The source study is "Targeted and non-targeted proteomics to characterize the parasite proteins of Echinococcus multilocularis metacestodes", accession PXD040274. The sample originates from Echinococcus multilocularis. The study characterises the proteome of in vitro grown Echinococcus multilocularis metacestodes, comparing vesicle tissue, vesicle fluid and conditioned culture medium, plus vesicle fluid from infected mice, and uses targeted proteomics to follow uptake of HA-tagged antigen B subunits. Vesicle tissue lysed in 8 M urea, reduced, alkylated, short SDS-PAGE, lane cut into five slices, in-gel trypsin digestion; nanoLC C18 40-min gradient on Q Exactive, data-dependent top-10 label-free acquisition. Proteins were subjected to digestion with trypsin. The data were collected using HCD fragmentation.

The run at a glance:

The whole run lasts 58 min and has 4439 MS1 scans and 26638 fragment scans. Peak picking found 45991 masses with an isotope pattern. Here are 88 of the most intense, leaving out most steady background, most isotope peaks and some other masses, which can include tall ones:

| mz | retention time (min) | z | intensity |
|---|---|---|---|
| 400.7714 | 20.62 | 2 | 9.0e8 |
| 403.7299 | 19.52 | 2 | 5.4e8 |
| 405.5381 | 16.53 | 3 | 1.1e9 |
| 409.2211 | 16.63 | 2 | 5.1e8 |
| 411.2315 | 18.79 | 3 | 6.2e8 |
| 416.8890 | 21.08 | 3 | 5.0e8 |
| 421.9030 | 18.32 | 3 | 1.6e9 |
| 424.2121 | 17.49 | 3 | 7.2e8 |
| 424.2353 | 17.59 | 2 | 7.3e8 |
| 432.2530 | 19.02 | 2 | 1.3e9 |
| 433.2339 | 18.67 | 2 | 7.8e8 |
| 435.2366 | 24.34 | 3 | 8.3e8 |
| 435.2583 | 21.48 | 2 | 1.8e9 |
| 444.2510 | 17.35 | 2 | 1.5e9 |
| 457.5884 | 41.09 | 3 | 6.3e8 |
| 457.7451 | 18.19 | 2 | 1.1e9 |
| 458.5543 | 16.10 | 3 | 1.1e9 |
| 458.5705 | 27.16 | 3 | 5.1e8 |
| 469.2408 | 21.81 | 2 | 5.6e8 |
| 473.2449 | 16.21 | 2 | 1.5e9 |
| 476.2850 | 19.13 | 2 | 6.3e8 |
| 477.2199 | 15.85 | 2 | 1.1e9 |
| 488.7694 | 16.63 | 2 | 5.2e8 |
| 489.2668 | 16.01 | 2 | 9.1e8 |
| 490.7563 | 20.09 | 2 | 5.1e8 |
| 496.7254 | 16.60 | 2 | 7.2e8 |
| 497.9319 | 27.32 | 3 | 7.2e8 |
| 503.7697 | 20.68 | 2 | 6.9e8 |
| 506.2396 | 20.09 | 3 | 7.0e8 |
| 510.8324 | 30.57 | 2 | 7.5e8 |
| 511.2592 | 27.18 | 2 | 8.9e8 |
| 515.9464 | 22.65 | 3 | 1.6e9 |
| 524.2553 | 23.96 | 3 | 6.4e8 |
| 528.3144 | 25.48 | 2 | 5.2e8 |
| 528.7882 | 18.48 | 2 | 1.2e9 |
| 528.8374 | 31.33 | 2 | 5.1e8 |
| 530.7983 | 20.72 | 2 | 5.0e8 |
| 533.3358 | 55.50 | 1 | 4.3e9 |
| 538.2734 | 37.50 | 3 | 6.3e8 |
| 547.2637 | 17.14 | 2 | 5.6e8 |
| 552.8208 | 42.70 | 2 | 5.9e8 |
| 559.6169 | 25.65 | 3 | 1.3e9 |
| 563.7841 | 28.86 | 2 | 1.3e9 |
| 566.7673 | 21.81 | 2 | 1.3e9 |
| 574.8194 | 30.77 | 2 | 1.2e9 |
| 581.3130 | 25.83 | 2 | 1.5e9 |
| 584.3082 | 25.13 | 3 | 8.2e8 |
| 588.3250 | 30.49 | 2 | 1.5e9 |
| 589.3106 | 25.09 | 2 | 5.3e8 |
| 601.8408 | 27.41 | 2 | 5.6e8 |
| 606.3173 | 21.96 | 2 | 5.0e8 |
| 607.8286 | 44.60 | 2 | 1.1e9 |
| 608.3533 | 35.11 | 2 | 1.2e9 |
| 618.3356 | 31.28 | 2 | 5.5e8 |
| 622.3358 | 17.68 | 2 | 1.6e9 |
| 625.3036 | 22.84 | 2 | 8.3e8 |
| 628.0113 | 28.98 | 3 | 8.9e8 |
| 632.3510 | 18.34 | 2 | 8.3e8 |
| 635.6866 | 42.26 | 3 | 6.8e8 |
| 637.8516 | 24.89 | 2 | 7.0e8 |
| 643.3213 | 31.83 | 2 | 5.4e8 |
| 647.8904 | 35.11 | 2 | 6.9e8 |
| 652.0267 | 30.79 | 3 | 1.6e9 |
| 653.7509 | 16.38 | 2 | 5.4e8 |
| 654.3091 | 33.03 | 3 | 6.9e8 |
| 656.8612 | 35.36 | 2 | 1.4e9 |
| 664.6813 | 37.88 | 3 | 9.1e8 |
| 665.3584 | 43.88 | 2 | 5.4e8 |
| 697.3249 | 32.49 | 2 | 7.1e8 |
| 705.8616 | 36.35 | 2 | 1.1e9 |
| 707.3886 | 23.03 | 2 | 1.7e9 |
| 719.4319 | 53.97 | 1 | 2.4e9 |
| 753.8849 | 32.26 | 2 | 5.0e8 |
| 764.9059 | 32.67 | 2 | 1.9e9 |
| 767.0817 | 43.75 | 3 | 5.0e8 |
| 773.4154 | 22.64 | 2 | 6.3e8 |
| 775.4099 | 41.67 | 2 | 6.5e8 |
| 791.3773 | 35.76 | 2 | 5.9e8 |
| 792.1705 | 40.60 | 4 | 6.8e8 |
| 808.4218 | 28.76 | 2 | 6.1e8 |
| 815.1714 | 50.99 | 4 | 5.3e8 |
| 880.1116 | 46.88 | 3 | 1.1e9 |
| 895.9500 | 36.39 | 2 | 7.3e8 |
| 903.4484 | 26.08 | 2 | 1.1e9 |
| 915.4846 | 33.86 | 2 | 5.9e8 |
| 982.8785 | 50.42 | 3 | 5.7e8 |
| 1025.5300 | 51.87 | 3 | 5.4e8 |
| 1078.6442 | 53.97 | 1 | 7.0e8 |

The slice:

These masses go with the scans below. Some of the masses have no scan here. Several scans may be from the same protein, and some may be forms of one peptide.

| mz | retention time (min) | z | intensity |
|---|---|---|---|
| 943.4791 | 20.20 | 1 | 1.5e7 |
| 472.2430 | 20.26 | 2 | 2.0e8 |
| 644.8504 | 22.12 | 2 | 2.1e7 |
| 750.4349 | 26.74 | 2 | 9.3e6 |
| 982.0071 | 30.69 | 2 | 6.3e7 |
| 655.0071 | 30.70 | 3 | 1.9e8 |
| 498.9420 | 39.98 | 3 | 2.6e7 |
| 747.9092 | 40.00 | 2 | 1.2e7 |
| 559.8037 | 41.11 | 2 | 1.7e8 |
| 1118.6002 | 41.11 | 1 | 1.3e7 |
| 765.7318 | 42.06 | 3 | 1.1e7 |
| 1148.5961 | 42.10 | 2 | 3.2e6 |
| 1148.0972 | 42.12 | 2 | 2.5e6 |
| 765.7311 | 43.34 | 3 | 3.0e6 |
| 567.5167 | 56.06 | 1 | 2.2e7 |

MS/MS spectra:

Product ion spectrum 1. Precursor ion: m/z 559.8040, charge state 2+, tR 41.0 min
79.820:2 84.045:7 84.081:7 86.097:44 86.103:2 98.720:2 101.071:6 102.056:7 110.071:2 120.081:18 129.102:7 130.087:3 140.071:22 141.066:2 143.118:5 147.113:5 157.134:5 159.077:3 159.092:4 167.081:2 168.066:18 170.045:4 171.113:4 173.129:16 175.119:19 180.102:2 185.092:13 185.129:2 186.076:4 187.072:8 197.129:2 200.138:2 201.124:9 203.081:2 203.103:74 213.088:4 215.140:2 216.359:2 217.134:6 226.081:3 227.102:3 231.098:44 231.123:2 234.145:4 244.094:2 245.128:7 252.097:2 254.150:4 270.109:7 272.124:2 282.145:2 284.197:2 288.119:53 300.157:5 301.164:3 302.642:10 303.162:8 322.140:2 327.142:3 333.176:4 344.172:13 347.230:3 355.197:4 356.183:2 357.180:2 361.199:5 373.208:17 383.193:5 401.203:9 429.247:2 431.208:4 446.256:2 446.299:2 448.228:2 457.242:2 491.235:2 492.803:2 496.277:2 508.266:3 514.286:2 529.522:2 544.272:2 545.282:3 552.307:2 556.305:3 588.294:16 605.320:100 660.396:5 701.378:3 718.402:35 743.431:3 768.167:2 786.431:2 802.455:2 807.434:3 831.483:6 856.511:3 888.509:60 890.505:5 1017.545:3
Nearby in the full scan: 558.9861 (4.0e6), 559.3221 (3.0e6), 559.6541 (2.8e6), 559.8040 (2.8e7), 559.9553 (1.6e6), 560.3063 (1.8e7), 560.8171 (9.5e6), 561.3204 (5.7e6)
Annotated peaks: {"y1 +R": 175.119, "y2 +W": 361.199, "y3 +F": 508.266, "y4 +P": 605.320, "y4++": 303.162, "y5 +L": 718.402, "y6 +L": 831.483, "y7 +G": 888.509, "y8 +E": 1017.545, "b2 +TE": 231.098, "b3 +G": 288.119, "b4 +L": 401.203, "b5 +L": 514.286, "y2-NH3": 344.172, "y3-NH3": 491.235, "y4-NH3": 588.294, "y5-NH3": 701.378, "b2-H2O": 213.088, "b3-H2O": 270.109, "b4-H2O": 383.193, "b5-H2O": 496.277, "a2": 203.103, "a4": 373.208, "int(GL-CO)": 143.118, "int(EG-CO)": 159.077, "int(GL)": 171.113, "int(EG)": 187.072, "int(PF-CO)": 217.134, "int(PF)": 245.128, "int(EGL-H2O)": 282.145, "int(GLL)": 284.197, "int(EGL)": 300.157, "int(PFW)": 431.208, "imm. E-H2O": 84.045, "imm. L/I": 86.097, "imm. E": 102.056, "imm. F": 120.081, "imm. W": 159.092}
Sequence: TEGLLPFWR [near certain]
From: ADP/ATP translocase (A0A068Y8Z3)
Another precursor seems to contribute: GKDGVVFAVENIVLSK/3 at m/z 558.99, with y1 147.113, y2 234.145, y3 347.230, y4 446.299, b5 457.242, b6 556.305

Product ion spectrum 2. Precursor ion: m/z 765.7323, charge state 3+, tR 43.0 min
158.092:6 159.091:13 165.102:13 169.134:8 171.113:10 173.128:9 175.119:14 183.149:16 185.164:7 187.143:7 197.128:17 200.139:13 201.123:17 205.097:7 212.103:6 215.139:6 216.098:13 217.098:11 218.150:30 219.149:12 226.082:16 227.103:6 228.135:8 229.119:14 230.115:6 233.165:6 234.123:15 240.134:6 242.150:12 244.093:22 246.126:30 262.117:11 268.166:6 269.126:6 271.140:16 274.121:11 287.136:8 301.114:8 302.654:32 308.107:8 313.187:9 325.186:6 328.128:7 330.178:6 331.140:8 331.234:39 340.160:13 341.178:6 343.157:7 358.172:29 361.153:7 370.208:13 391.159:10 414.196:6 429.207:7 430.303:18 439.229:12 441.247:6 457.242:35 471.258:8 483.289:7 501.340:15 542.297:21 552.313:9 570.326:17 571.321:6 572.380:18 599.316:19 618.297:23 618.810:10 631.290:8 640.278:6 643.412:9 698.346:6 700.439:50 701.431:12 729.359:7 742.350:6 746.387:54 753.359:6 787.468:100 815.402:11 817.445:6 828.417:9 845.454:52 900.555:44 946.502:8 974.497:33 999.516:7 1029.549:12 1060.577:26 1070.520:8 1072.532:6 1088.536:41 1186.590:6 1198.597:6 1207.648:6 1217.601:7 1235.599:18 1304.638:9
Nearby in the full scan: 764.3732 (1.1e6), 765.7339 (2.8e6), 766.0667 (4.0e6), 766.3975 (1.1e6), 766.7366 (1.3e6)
Annotated peaks: {"y2 +AK": 218.150, "y3 +I": 331.234, "y4 +V": 430.303, "y5 +A": 501.340, "y6 +A": 572.380, "y7 +A": 643.412, "y8 +G": 700.439, "y9 +S": 787.468, "y10 +L": 900.555, "y11 +C(+57.02)": 1060.577, "y12 +F": 1207.648, "b4": 429.207, "b5 +L": 542.297, "b6 +G": 599.316, "b7 +F": 746.387, "b8 +V": 845.454, "b9 +E": 974.497, "b10 +N": 1088.536, "b11 +F": 1235.599, "b11++": 618.297, "y2-H2O": 200.139, "y2-NH3": 201.123, "b7-NH3": 729.359, "b8-NH3": 828.417, "b10-H2O": 1070.520, "b11-H2O": 1217.601, "a6": 571.321, "a9": 946.502, "int(LG)": 171.113, "int(GF)": 205.097, "int(SGA)": 216.098, "int(VE)": 229.119, "int(NF-CO)": 234.123, "int(QL)": 242.150, "int(DQ)": 244.093, "int(C(+57.02)L-CO)": 246.126, "int(NF)": 262.117, "int(GAAA)": 271.140, "int(C(+57.02)L)": 274.121, "int(SGAA)": 287.136, "int(GDQ)": 301.114, "int(FC(+57.02))": 308.107, "int(AAAV)": 313.187, "int(C(+57.02)LS)": 361.153, "int(ENF)": 391.159, "int(GDQL)": 414.196}
Sequence: KGDQLGFVENFC(+57.02)LSGAAAVIAK [near certain]
From: ADP/ATP translocase (A0A068Y8Z3)

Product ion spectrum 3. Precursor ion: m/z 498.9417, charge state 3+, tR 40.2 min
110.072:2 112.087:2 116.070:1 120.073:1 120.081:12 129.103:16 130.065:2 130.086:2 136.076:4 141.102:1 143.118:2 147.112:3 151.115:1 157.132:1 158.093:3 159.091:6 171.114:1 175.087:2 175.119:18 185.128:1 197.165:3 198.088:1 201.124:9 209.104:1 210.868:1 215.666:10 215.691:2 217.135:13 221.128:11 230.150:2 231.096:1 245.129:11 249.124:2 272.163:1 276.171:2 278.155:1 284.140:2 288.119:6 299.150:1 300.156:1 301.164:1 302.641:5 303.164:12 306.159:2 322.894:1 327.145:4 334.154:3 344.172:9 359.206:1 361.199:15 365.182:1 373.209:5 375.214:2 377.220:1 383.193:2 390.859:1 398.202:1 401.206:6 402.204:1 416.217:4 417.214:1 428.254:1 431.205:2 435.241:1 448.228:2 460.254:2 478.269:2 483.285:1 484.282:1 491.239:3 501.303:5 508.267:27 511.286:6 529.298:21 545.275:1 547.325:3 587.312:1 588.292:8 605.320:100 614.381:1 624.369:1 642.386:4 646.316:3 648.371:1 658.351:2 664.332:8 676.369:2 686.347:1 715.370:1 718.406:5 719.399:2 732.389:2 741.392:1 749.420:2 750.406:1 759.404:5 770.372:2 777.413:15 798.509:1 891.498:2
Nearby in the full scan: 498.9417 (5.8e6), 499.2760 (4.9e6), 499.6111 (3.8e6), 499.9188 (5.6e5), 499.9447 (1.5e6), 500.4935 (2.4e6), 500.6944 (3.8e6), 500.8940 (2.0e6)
Against scan 1, this peptide measures about 376.21 Da heavier. Recurring here: scan 1's y1, y2, y3, y4, y4++ and y5. Moved by the same mass: scan 1's b3 to 664.332 (b6 here), b4 to 777.413 (b7 here).
Annotated peaks: {"y1 +R": 175.119, "y2 +W": 361.199, "y3 +F": 508.267, "y4 +P": 605.320, "y4++": 303.164, "y5 +L": 718.406, "b2 +TF": 249.124, "b3 +K": 377.220, "b4 +T": 478.269, "b6 +EG": 664.332, "b7 +L": 777.413, "y1-NH3": 158.093, "y2-NH3": 344.172, "y3-NH3": 491.239, "y4-H2O": 587.312, "y4-NH3": 588.292, "b3-H2O": 359.206, "b4-H2O": 460.254, "b6-H2O": 646.316, "b7-H2O": 759.404, "a2": 221.128, "a7": 749.420, "int(GL-CO)": 143.118, "int(GL)": 171.114, "int(PF-CO)": 217.135, "int(KT)": 230.150, "int(TE)": 231.096, "int(PF)": 245.129, "int(FK)": 276.171, "int(TEG)": 288.119, "int(EGL)": 300.156, "int(FW-CO)": 306.159, "int(FW)": 334.154, "int(TEGL)": 401.206, "int(KTEG)": 416.217, "int(PFW)": 431.205, "imm. R-NH3": 112.087, "imm. F": 120.081, "imm. W": 159.091}
Sequence: TFKTEGLLPFWR [near certain]
From: ADP/ATP translocase (A0A068Y8Z3)

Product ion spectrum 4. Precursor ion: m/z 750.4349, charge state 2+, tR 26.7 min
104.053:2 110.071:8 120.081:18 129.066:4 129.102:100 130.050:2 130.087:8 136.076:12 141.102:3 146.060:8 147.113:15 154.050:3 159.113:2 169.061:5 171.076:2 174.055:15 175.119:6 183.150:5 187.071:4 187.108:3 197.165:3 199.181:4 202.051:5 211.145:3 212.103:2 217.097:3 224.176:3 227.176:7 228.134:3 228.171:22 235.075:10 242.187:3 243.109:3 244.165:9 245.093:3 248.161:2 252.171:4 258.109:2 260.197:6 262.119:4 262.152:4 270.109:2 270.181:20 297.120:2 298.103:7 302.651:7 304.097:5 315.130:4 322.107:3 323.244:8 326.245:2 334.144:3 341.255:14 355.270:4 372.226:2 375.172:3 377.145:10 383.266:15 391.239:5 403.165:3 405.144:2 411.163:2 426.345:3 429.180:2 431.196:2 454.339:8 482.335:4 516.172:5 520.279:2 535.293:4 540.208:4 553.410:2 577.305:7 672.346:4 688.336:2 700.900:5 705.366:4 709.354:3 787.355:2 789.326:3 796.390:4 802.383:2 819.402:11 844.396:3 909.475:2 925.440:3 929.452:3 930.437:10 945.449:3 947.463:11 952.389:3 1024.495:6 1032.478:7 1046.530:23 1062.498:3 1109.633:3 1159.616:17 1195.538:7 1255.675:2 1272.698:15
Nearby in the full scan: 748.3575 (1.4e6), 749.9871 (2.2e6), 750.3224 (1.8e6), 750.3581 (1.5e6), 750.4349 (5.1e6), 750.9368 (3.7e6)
Annotated peaks: {"y1 +K": 147.113, "y2 +L": 260.197, "y3 +M": 391.239, "y4 +E": 520.279, "y5 +G": 577.305, "y6 +Q": 705.366, "y7 +N": 819.402, "y8 +Q": 947.463, "y9 +V": 1046.530, "y10 +L": 1159.616, "y11 +L": 1272.698, "y12++ +K": 700.900, "b2 +VK": 228.171, "b3 +L": 341.255, "b4 +L": 454.339, "b5 +V": 553.410, "b10": 1109.633, "y1-H2O": 129.102, "y1-NH3": 130.087, "y2-H2O": 242.187, "y6-NH3": 688.336, "y7-NH3": 802.383, "y8-H2O": 929.452, "y8-NH3": 930.437, "y11-NH3": 1255.675, "b2-NH3": 211.145, "b3-H2O": 323.244, "a4": 426.345, "int(QGE-H2O)": 297.120, "int(QGE)": 315.130, "int(LLV)": 326.245, "int(KLL)": 355.270, "int(GEML)": 431.196, "imm. M": 104.053}
Sequence: VKLLVQNQGEMLK [near certain]
From: ADP/ATP translocase (A0A068Y8Z3)

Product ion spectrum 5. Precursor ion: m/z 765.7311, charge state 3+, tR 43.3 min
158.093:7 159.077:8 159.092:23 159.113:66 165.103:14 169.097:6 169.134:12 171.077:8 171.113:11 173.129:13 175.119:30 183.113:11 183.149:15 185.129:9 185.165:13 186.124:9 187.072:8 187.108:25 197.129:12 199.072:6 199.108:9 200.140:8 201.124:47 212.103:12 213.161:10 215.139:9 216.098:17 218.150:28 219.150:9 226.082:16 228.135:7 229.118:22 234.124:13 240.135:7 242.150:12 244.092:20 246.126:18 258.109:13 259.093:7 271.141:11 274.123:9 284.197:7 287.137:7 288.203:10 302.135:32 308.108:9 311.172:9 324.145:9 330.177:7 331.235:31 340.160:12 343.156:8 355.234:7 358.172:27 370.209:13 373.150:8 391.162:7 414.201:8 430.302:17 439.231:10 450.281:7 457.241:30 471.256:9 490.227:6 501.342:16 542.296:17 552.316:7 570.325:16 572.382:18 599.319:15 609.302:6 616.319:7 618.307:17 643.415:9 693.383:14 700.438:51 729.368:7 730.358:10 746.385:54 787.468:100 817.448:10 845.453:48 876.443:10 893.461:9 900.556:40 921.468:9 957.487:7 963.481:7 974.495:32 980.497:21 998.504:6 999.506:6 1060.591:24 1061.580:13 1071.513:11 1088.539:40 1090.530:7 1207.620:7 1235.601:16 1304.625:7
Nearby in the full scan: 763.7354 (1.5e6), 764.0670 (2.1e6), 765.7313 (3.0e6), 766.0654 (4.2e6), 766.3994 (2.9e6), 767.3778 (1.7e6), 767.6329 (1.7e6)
The same precursor as scan 2 and at about the same time. Shared peaks include that scan's y4, y5, y6, y7, y8, y9, y10 and y11.
Annotated peaks: {"y2 +AK": 218.150, "y3 +I": 331.235, "y4 +V": 430.302, "y5 +A": 501.342, "y6 +A": 572.382, "y7 +A": 643.415, "y8 +G": 700.438, "y9 +S": 787.468, "y10 +L": 900.556, "y11 +C(+57.02)": 1060.591, "b2 +KG": 186.124, "b5 +DQL": 542.296, "b6 +G": 599.319, "b7 +F": 746.385, "b8 +V": 845.453, "b9 +E": 974.495, "b10 +N": 1088.539, "b11 +F": 1235.601, "b11++": 618.307, "y2-H2O": 200.140, "y2-NH3": 201.124, "b2-NH3": 169.097, "b10-NH3": 1071.513, "b11-H2O++": 609.302, "a11": 1207.620, "int(LG)": 171.113, "int(IA)": 185.129, "int(VI-CO)": 185.165, "int(VI)": 213.161, "int(SGA)": 216.098, "int(VE)": 229.118, "int(QL)": 242.150, "int(DQ)": 244.092, "int(C(+57.02)L-CO)": 246.126, "int(GAAA)": 271.141, "int(C(+57.02)L)": 274.123, "int(AVI)": 284.197, "int(SGAA)": 287.137, "int(FC(+57.02))": 308.108, "int(AAVI)": 355.234, "int(ENF-H2O)": 373.150, "int(ENF)": 391.162, "int(GDQL)": 414.201, "int(FVEN)": 490.227}
Sequence: KGDQLGFVENFC(+57.02)LSGAAAVIAK [near certain]
From: ADP/ATP translocase (A0A068Y8Z3)

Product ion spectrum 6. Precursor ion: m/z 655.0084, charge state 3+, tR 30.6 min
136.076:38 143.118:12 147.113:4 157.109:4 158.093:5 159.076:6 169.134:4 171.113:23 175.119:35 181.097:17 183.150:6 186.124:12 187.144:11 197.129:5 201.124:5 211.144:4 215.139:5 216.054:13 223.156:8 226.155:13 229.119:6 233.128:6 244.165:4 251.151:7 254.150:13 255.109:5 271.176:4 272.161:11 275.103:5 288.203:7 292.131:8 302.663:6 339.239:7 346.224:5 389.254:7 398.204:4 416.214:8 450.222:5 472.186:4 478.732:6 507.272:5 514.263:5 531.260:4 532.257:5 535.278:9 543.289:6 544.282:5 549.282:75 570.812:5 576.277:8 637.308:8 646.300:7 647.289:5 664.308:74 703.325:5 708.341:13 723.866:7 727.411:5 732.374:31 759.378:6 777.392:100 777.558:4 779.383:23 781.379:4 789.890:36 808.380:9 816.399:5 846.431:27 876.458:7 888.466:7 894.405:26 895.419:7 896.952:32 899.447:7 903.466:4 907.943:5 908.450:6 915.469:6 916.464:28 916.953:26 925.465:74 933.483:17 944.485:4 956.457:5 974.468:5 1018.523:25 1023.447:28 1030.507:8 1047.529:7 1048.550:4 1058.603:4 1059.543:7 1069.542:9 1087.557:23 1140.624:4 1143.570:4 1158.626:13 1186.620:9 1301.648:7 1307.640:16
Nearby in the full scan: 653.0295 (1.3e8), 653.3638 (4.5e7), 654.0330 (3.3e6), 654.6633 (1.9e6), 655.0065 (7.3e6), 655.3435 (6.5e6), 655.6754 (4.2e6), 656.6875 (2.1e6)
Annotated peaks: {"y1 +R": 175.119, "y2 +I": 288.203, "y3 +T": 389.254, "y4 +C(+57.02)": 549.282, "y5 +D": 664.308, "y6 +I": 777.392, "y7 +V": 876.458, "y8 +G": 933.483, "y9 +N": 1047.529, "y11 +PY": 1307.640, "y12++ +R": 732.374, "y13++ +D": 789.890, "y14++ +L": 846.431, "y15++ +T": 896.952, "y16++ +G": 925.465, "b2 +LG": 171.113, "b3 +T": 272.161, "b10": 1087.557, "b10++": 544.282, "b11 +V": 1186.620, "y1-H2O": 157.109, "y1-NH3": 158.093, "y2-NH3": 271.176, "y3-H2O++": 186.124, "y4-NH3": 532.257, "y5-H2O": 646.300, "y5-NH3": 647.289, "y6-H2O": 759.378, "y8-H2O": 915.469, "y8-NH3": 916.464, "y9-NH3": 1030.507, "y12-NH3++": 723.866, "y13-NH3++": 781.379, "y16-NH3++": 916.953, "b3-H2O": 254.150, "b10-H2O": 1069.542, "b10-H2O++": 535.278, "a2": 143.118, "a3": 244.165, "a11": 1158.626, "int(GT)": 159.076, "int(TL-CO)": 187.144, "int(TL-H2O)": 197.129, "int(LD-CO)": 201.124, "int(TL)": 215.139, "int(LD)": 229.119, "int(PYNGV)": 531.260, "imm. Y": 136.076}
Sequence: LGTLDRPYNGVIDC(+57.02)TIR [near certain]
From: ADP/ATP translocase (A0A068Y8Z3)

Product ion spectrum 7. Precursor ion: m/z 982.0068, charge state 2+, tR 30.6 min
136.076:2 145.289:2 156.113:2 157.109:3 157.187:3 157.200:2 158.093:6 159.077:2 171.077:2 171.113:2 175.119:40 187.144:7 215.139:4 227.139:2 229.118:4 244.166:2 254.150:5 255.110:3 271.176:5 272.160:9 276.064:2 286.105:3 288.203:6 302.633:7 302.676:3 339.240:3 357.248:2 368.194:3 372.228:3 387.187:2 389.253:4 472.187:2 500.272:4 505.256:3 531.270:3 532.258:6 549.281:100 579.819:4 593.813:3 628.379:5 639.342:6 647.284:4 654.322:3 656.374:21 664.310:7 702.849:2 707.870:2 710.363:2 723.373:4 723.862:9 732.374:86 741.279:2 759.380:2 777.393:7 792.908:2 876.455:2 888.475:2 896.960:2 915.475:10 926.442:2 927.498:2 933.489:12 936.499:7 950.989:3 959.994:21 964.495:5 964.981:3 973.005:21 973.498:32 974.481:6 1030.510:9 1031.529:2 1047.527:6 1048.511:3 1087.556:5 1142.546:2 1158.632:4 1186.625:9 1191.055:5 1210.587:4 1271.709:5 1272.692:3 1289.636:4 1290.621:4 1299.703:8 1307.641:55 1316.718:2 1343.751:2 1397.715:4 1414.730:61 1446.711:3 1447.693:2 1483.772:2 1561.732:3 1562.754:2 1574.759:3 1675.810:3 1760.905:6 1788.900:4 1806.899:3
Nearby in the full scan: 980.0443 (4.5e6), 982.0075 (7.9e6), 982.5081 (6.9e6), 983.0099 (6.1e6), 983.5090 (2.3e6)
Same neutral mass as scan 6, in a different charge state and at about the same time. The peaks in common include scan 6's y5, y6, y7, y8, y9, y11, y12++ and y15++.
Annotated peaks: {"y1 +R": 175.119, "y2 +I": 288.203, "y3 +T": 389.253, "y4 +C(+57.02)": 549.281, "y5 +D": 664.310, "y6 +I": 777.393, "y7 +V": 876.455, "y8 +G": 933.489, "y9 +N": 1047.527, "y10 +Y": 1210.587, "y11 +P": 1307.641, "y11++": 654.322, "y12++ +R": 732.374, "y15++ +TLD": 896.960, "b2 +LG": 171.113, "b3 +T": 272.160, "b5 +LD": 500.272, "b6 +R": 656.374, "b10": 1087.556, "b11 +V": 1186.625, "b11++": 593.813, "b12 +I": 1299.703, "b13 +D": 1414.730, "b13++": 707.870, "b14 +C(+57.02)": 1574.759, "b15 +T": 1675.810, "b16 +I": 1788.900, "y1-H2O": 157.109, "y1-NH3": 158.093, "y2-NH3": 271.176, "y3-NH3": 372.228, "y4-H2O": 531.270, "y4-NH3": 532.258, "y5-NH3": 647.284, "y6-H2O": 759.380, "y8-H2O": 915.475, "y9-NH3": 1030.510, "y11-H2O": 1289.636, "y11-NH3": 1290.621, "y12-NH3": 1446.711, "y12-H2O++": 723.373, "y12-NH3++": 723.862, "y13-NH3": 1561.732, "b3-H2O": 254.150, "b6-NH3": 639.342, "b13-NH3": 1397.715, "a3": 244.166, "a6": 628.379, "a11": 1158.632, "a12": 1271.709, "a16": 1760.905, "p-H2O++": 973.005, "p-NH3++": 973.498, "int(GT)": 159.077, "int(TL-CO)": 187.144, "int(TL)": 215.139, "int(LD)": 229.118, "int(DC(+57.02))": 276.064, "int(GTLD)": 387.187, "imm. Y": 136.076}
Sequence: LGTLDRPYNGVIDC(+57.02)TIR [near certain]
From: ADP/ATP translocase (A0A068Y8Z3)

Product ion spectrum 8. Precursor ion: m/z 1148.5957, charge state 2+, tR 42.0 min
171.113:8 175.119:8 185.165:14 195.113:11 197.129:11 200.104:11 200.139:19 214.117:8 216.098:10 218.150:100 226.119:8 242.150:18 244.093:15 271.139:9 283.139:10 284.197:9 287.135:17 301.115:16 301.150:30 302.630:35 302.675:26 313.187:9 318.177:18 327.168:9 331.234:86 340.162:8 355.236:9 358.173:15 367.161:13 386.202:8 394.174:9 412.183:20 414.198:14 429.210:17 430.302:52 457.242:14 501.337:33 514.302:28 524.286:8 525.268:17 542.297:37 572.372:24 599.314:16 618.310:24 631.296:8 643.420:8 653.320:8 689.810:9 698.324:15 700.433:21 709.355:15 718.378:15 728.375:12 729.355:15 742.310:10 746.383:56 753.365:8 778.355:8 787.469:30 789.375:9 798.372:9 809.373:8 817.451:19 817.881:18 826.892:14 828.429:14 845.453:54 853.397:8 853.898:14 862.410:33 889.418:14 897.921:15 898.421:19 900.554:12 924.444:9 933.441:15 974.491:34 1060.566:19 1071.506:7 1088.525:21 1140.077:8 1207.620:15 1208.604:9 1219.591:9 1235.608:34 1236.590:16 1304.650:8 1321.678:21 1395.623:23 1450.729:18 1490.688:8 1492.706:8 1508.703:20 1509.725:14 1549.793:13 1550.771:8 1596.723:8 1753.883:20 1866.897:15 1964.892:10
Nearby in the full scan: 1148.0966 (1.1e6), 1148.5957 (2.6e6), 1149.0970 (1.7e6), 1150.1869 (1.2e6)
Annotated peaks: {"y2 +AK": 218.150, "y3 +I": 331.234, "y4 +V": 430.302, "y5 +A": 501.337, "y6 +A": 572.372, "y7 +A": 643.420, "y8 +G": 700.433, "y9 +S": 787.469, "y10 +L": 900.554, "y11 +C(+57.02)": 1060.566, "y13 +NF": 1321.678, "y14 +E": 1450.729, "y15 +V": 1549.793, "y17 +GF": 1753.883, "b3 +KGD": 301.150, "b4 +Q": 429.210, "b5 +L": 542.297, "b6 +G": 599.314, "b7 +F": 746.383, "b8 +V": 845.453, "b9 +E": 974.491, "b10 +N": 1088.525, "b11 +F": 1235.608, "b11++": 618.310, "b12 +C(+57.02)": 1395.623, "b12++": 698.324, "b13 +L": 1508.703, "b14++ +S": 798.372, "b15++ +G": 826.892, "b16++ +A": 862.410, "b17++ +A": 897.921, "b18++ +A": 933.441, "y2-H2O": 200.139, "y13-NH3": 1304.650, "b3-H2O": 283.139, "b4-NH3": 412.183, "b5-H2O": 524.286, "b5-NH3": 525.268, "b7-H2O": 728.375, "b7-NH3": 729.355, "b8-NH3": 828.429, "b10-NH3": 1071.506, "b12-NH3++": 689.810, "b13-H2O": 1490.688, "b14-H2O++": 789.375, "b15-H2O++": 817.881, "b16-H2O++": 853.397, "b16-NH3++": 853.898, "b17-NH3++": 889.418, "b18-H2O++": 924.444, "a5": 514.302, "a8": 817.451, "int(LG)": 171.113, "int(GAA)": 200.104, "int(AAA)": 214.117, "int(SGA)": 216.098, "int(QL)": 242.150, "int(DQ)": 244.093, "int(GAAA)": 271.139, "int(AVI)": 284.197, "int(SGAA)": 287.135, "int(GDQ)": 301.115, "int(AAAV)": 313.187, "int(AAVI)": 355.236, "int(GDQL)": 414.198, "b17++ isotope": 898.421}
Sequence: KGDQLGFVENFC(+57.02)LSGAAAVIAK isolated at M+1 [near certain]
From: ADP/ATP translocase (A0A068Y8Z3)

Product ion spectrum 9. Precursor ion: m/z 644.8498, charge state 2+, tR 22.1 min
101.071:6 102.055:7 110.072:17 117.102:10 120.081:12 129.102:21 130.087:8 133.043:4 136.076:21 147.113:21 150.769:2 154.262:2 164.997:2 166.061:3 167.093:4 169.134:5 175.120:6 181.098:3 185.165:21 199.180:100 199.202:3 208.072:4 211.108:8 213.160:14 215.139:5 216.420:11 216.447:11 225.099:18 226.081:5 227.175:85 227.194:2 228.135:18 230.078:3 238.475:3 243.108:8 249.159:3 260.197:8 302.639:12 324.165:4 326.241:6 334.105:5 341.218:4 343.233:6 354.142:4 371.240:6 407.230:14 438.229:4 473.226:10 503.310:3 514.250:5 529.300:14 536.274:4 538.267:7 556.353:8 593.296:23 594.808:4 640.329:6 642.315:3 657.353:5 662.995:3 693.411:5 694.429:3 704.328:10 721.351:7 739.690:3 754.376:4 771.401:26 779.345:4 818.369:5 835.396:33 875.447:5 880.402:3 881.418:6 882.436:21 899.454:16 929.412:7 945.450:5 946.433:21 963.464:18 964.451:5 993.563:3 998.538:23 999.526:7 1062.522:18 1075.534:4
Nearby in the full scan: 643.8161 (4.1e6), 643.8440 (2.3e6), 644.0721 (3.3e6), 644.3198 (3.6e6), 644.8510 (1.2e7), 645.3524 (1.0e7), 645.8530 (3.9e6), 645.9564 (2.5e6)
Annotated peaks: {"y1 +K": 147.113, "y2 +L": 260.197, "y3 +M(+15.99)": 407.230, "y4 +E": 536.274, "y5 +G": 593.296, "y6 +Q": 721.351, "y7 +N": 835.396, "y8 +Q": 963.464, "y9 +V": 1062.522, "b2 +LL": 227.175, "b3 +V": 326.241, "y1-H2O": 129.102, "y1-NH3": 130.087, "y3-CH4SO": 343.233, "y5-CH4SO": 529.300, "y6-CH4SO": 657.353, "y6-NH3": 704.328, "y7-CH4SO": 771.401, "y7-NH3": 818.369, "y8-CH4SO": 899.454, "y8-H2O": 945.450, "y8-NH3": 946.433, "y8-H2O++": 473.226, "a2": 199.180, "int(LV-CO)": 185.165, "int(LV)": 213.160, "int(VQ)": 228.135, "int(QN)": 243.108, "int(GEM(+15.99))": 334.105, "int(LVQ)": 341.218, "imm. Q": 101.071, "imm. E": 102.055}
Sequence: LLVQNQGEM(+15.99)LK [near certain]
From: ADP/ATP translocase (A0A068Y8Z3)

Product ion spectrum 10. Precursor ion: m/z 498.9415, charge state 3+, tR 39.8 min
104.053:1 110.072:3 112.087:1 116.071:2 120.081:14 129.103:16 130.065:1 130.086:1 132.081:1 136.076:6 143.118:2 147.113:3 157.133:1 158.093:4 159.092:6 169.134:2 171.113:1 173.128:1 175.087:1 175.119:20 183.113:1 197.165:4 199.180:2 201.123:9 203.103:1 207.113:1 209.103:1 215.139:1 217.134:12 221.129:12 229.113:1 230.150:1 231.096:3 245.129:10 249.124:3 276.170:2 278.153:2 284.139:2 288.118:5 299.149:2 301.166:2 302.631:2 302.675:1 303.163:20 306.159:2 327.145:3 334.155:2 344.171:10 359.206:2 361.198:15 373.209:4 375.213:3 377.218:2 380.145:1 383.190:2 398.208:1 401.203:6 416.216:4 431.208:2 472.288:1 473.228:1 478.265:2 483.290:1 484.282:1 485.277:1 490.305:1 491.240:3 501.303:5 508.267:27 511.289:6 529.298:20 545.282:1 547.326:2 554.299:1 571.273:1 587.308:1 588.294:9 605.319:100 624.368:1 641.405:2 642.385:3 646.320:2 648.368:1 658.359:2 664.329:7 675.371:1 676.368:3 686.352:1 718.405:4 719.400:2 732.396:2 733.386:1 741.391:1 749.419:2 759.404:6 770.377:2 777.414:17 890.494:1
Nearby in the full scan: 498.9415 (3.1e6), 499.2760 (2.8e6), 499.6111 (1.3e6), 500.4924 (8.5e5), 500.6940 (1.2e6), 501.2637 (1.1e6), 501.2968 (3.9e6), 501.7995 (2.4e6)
Same precursor as scan 3 and at about the same time. Recurring here: scan 3's b6, b7, y1, y2, y3, y4, y4++ and y5.
Annotated peaks: {"y1 +R": 175.119, "y2 +W": 361.198, "y3 +F": 508.267, "y4 +P": 605.319, "y4++": 303.163, "y5 +L": 718.405, "b2 +TF": 249.124, "b3 +K": 377.218, "b4 +T": 478.265, "b6 +EG": 664.329, "b7 +L": 777.414, "b8 +L": 890.494, "y1-NH3": 158.093, "y2-NH3": 344.171, "y3-NH3": 491.240, "y4-H2O": 587.308, "y4-NH3": 588.294, "b3-H2O": 359.206, "b6-H2O": 646.320, "b7-H2O": 759.404, "b9-H2O++": 485.277, "a2": 221.129, "a7": 749.419, "int(GL-CO)": 143.118, "int(GL)": 171.113, "int(TE-CO)": 203.103, "int(PF-CO)": 217.134, "int(KT)": 230.150, "int(TE)": 231.096, "int(PF)": 245.129, "int(FK)": 276.170, "int(TEG)": 288.118, "int(FW-CO)": 306.159, "int(FW)": 334.155, "int(TEGL)": 401.203, "int(KTEG)": 416.216, "int(PFW)": 431.208, "imm. R-NH3": 112.087, "imm. F": 120.081, "imm. W": 159.092}
Sequence: TFKTEGLLPFWR [near certain]
From: ADP/ATP translocase (A0A068Y8Z3)

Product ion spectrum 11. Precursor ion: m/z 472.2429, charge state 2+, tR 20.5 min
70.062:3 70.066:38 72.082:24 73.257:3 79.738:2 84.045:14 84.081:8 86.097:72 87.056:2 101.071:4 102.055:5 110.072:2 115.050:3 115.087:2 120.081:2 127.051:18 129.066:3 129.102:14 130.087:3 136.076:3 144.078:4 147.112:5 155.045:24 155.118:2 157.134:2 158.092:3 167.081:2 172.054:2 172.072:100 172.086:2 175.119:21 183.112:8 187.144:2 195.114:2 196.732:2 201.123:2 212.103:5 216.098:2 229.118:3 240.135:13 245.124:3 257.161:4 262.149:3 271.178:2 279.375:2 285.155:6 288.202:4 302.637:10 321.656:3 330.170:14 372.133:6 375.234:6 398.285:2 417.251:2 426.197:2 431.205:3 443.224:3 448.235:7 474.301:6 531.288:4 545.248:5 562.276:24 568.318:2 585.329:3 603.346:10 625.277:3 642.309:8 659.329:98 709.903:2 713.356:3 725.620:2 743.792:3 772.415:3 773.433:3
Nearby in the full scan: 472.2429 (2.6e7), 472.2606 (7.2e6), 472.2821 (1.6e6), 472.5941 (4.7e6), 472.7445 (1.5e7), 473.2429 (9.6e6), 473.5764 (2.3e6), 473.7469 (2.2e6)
Annotated peaks: {"y1 +R": 175.119, "y2 +L": 288.202, "y3 +C(+57.02)": 448.235, "y4 +N": 562.276, "y5 +P": 659.329, "y5++": 330.170, "y6 +L": 772.415, "b2 +GN": 172.072, "b3 +L": 285.155, "y1-NH3": 158.092, "y2-NH3": 271.178, "y3-NH3": 431.205, "y4-NH3": 545.248, "y5-NH3": 642.309, "y5-NH3++": 321.656, "b2-NH3": 155.045, "a2": 144.078, "a3": 257.161, "int(PN)": 212.103, "int(PNC(+57.02))": 372.133, "imm. P": 70.066, "imm. L/I": 86.097, "imm. N": 87.056}
Sequence: GNLPNC(+57.02)LR [near certain]
From: ADP/ATP translocase (A0A068Y8Z3)

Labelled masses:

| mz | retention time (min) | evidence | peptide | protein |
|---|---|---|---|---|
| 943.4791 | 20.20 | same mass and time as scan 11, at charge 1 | GNLPNC(+57.02)LR | ADP/ATP translocase (A0A068Y8Z3) |
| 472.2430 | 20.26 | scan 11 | GNLPNC(+57.02)LR | ADP/ATP translocase (A0A068Y8Z3) |
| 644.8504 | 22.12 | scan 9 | LLVQNQGEM(+15.99)LK | ADP/ATP translocase (A0A068Y8Z3) |
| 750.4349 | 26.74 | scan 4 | VKLLVQNQGEMLK | ADP/ATP translocase (A0A068Y8Z3) |
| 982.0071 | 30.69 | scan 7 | LGTLDRPYNGVIDC(+57.02)TIR | ADP/ATP translocase (A0A068Y8Z3) |
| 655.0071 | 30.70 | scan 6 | LGTLDRPYNGVIDC(+57.02)TIR | ADP/ATP translocase (A0A068Y8Z3) |
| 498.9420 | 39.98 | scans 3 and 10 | TFKTEGLLPFWR | ADP/ATP translocase (A0A068Y8Z3) |
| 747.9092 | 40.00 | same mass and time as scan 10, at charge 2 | TFKTEGLLPFWR | ADP/ATP translocase (A0A068Y8Z3) |
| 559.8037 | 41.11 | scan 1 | TEGLLPFWR | ADP/ATP translocase (A0A068Y8Z3) |
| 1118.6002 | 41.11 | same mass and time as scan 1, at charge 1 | TEGLLPFWR | ADP/ATP translocase (A0A068Y8Z3) |
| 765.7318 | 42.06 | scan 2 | KGDQLGFVENFC(+57.02)LSGAAAVIAK | ADP/ATP translocase (A0A068Y8Z3) |
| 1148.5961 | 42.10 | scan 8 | KGDQLGFVENFC(+57.02)LSGAAAVIAK isolated at M+1 | ADP/ATP translocase (A0A068Y8Z3) |
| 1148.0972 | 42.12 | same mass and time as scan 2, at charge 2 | KGDQLGFVENFC(+57.02)LSGAAAVIAK | ADP/ATP translocase (A0A068Y8Z3) |
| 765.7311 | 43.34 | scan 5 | KGDQLGFVENFC(+57.02)LSGAAAVIAK | ADP/ATP translocase (A0A068Y8Z3) |
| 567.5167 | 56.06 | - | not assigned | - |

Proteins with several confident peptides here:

- Scans 1, 2, 3, 4, 5, 6, 7, 8, 9, 10 and 11: 7 peptides of ADP/ATP translocase (A0A068Y8Z3). These scans cover residues 41-62 and 71-120 of its 344 residues.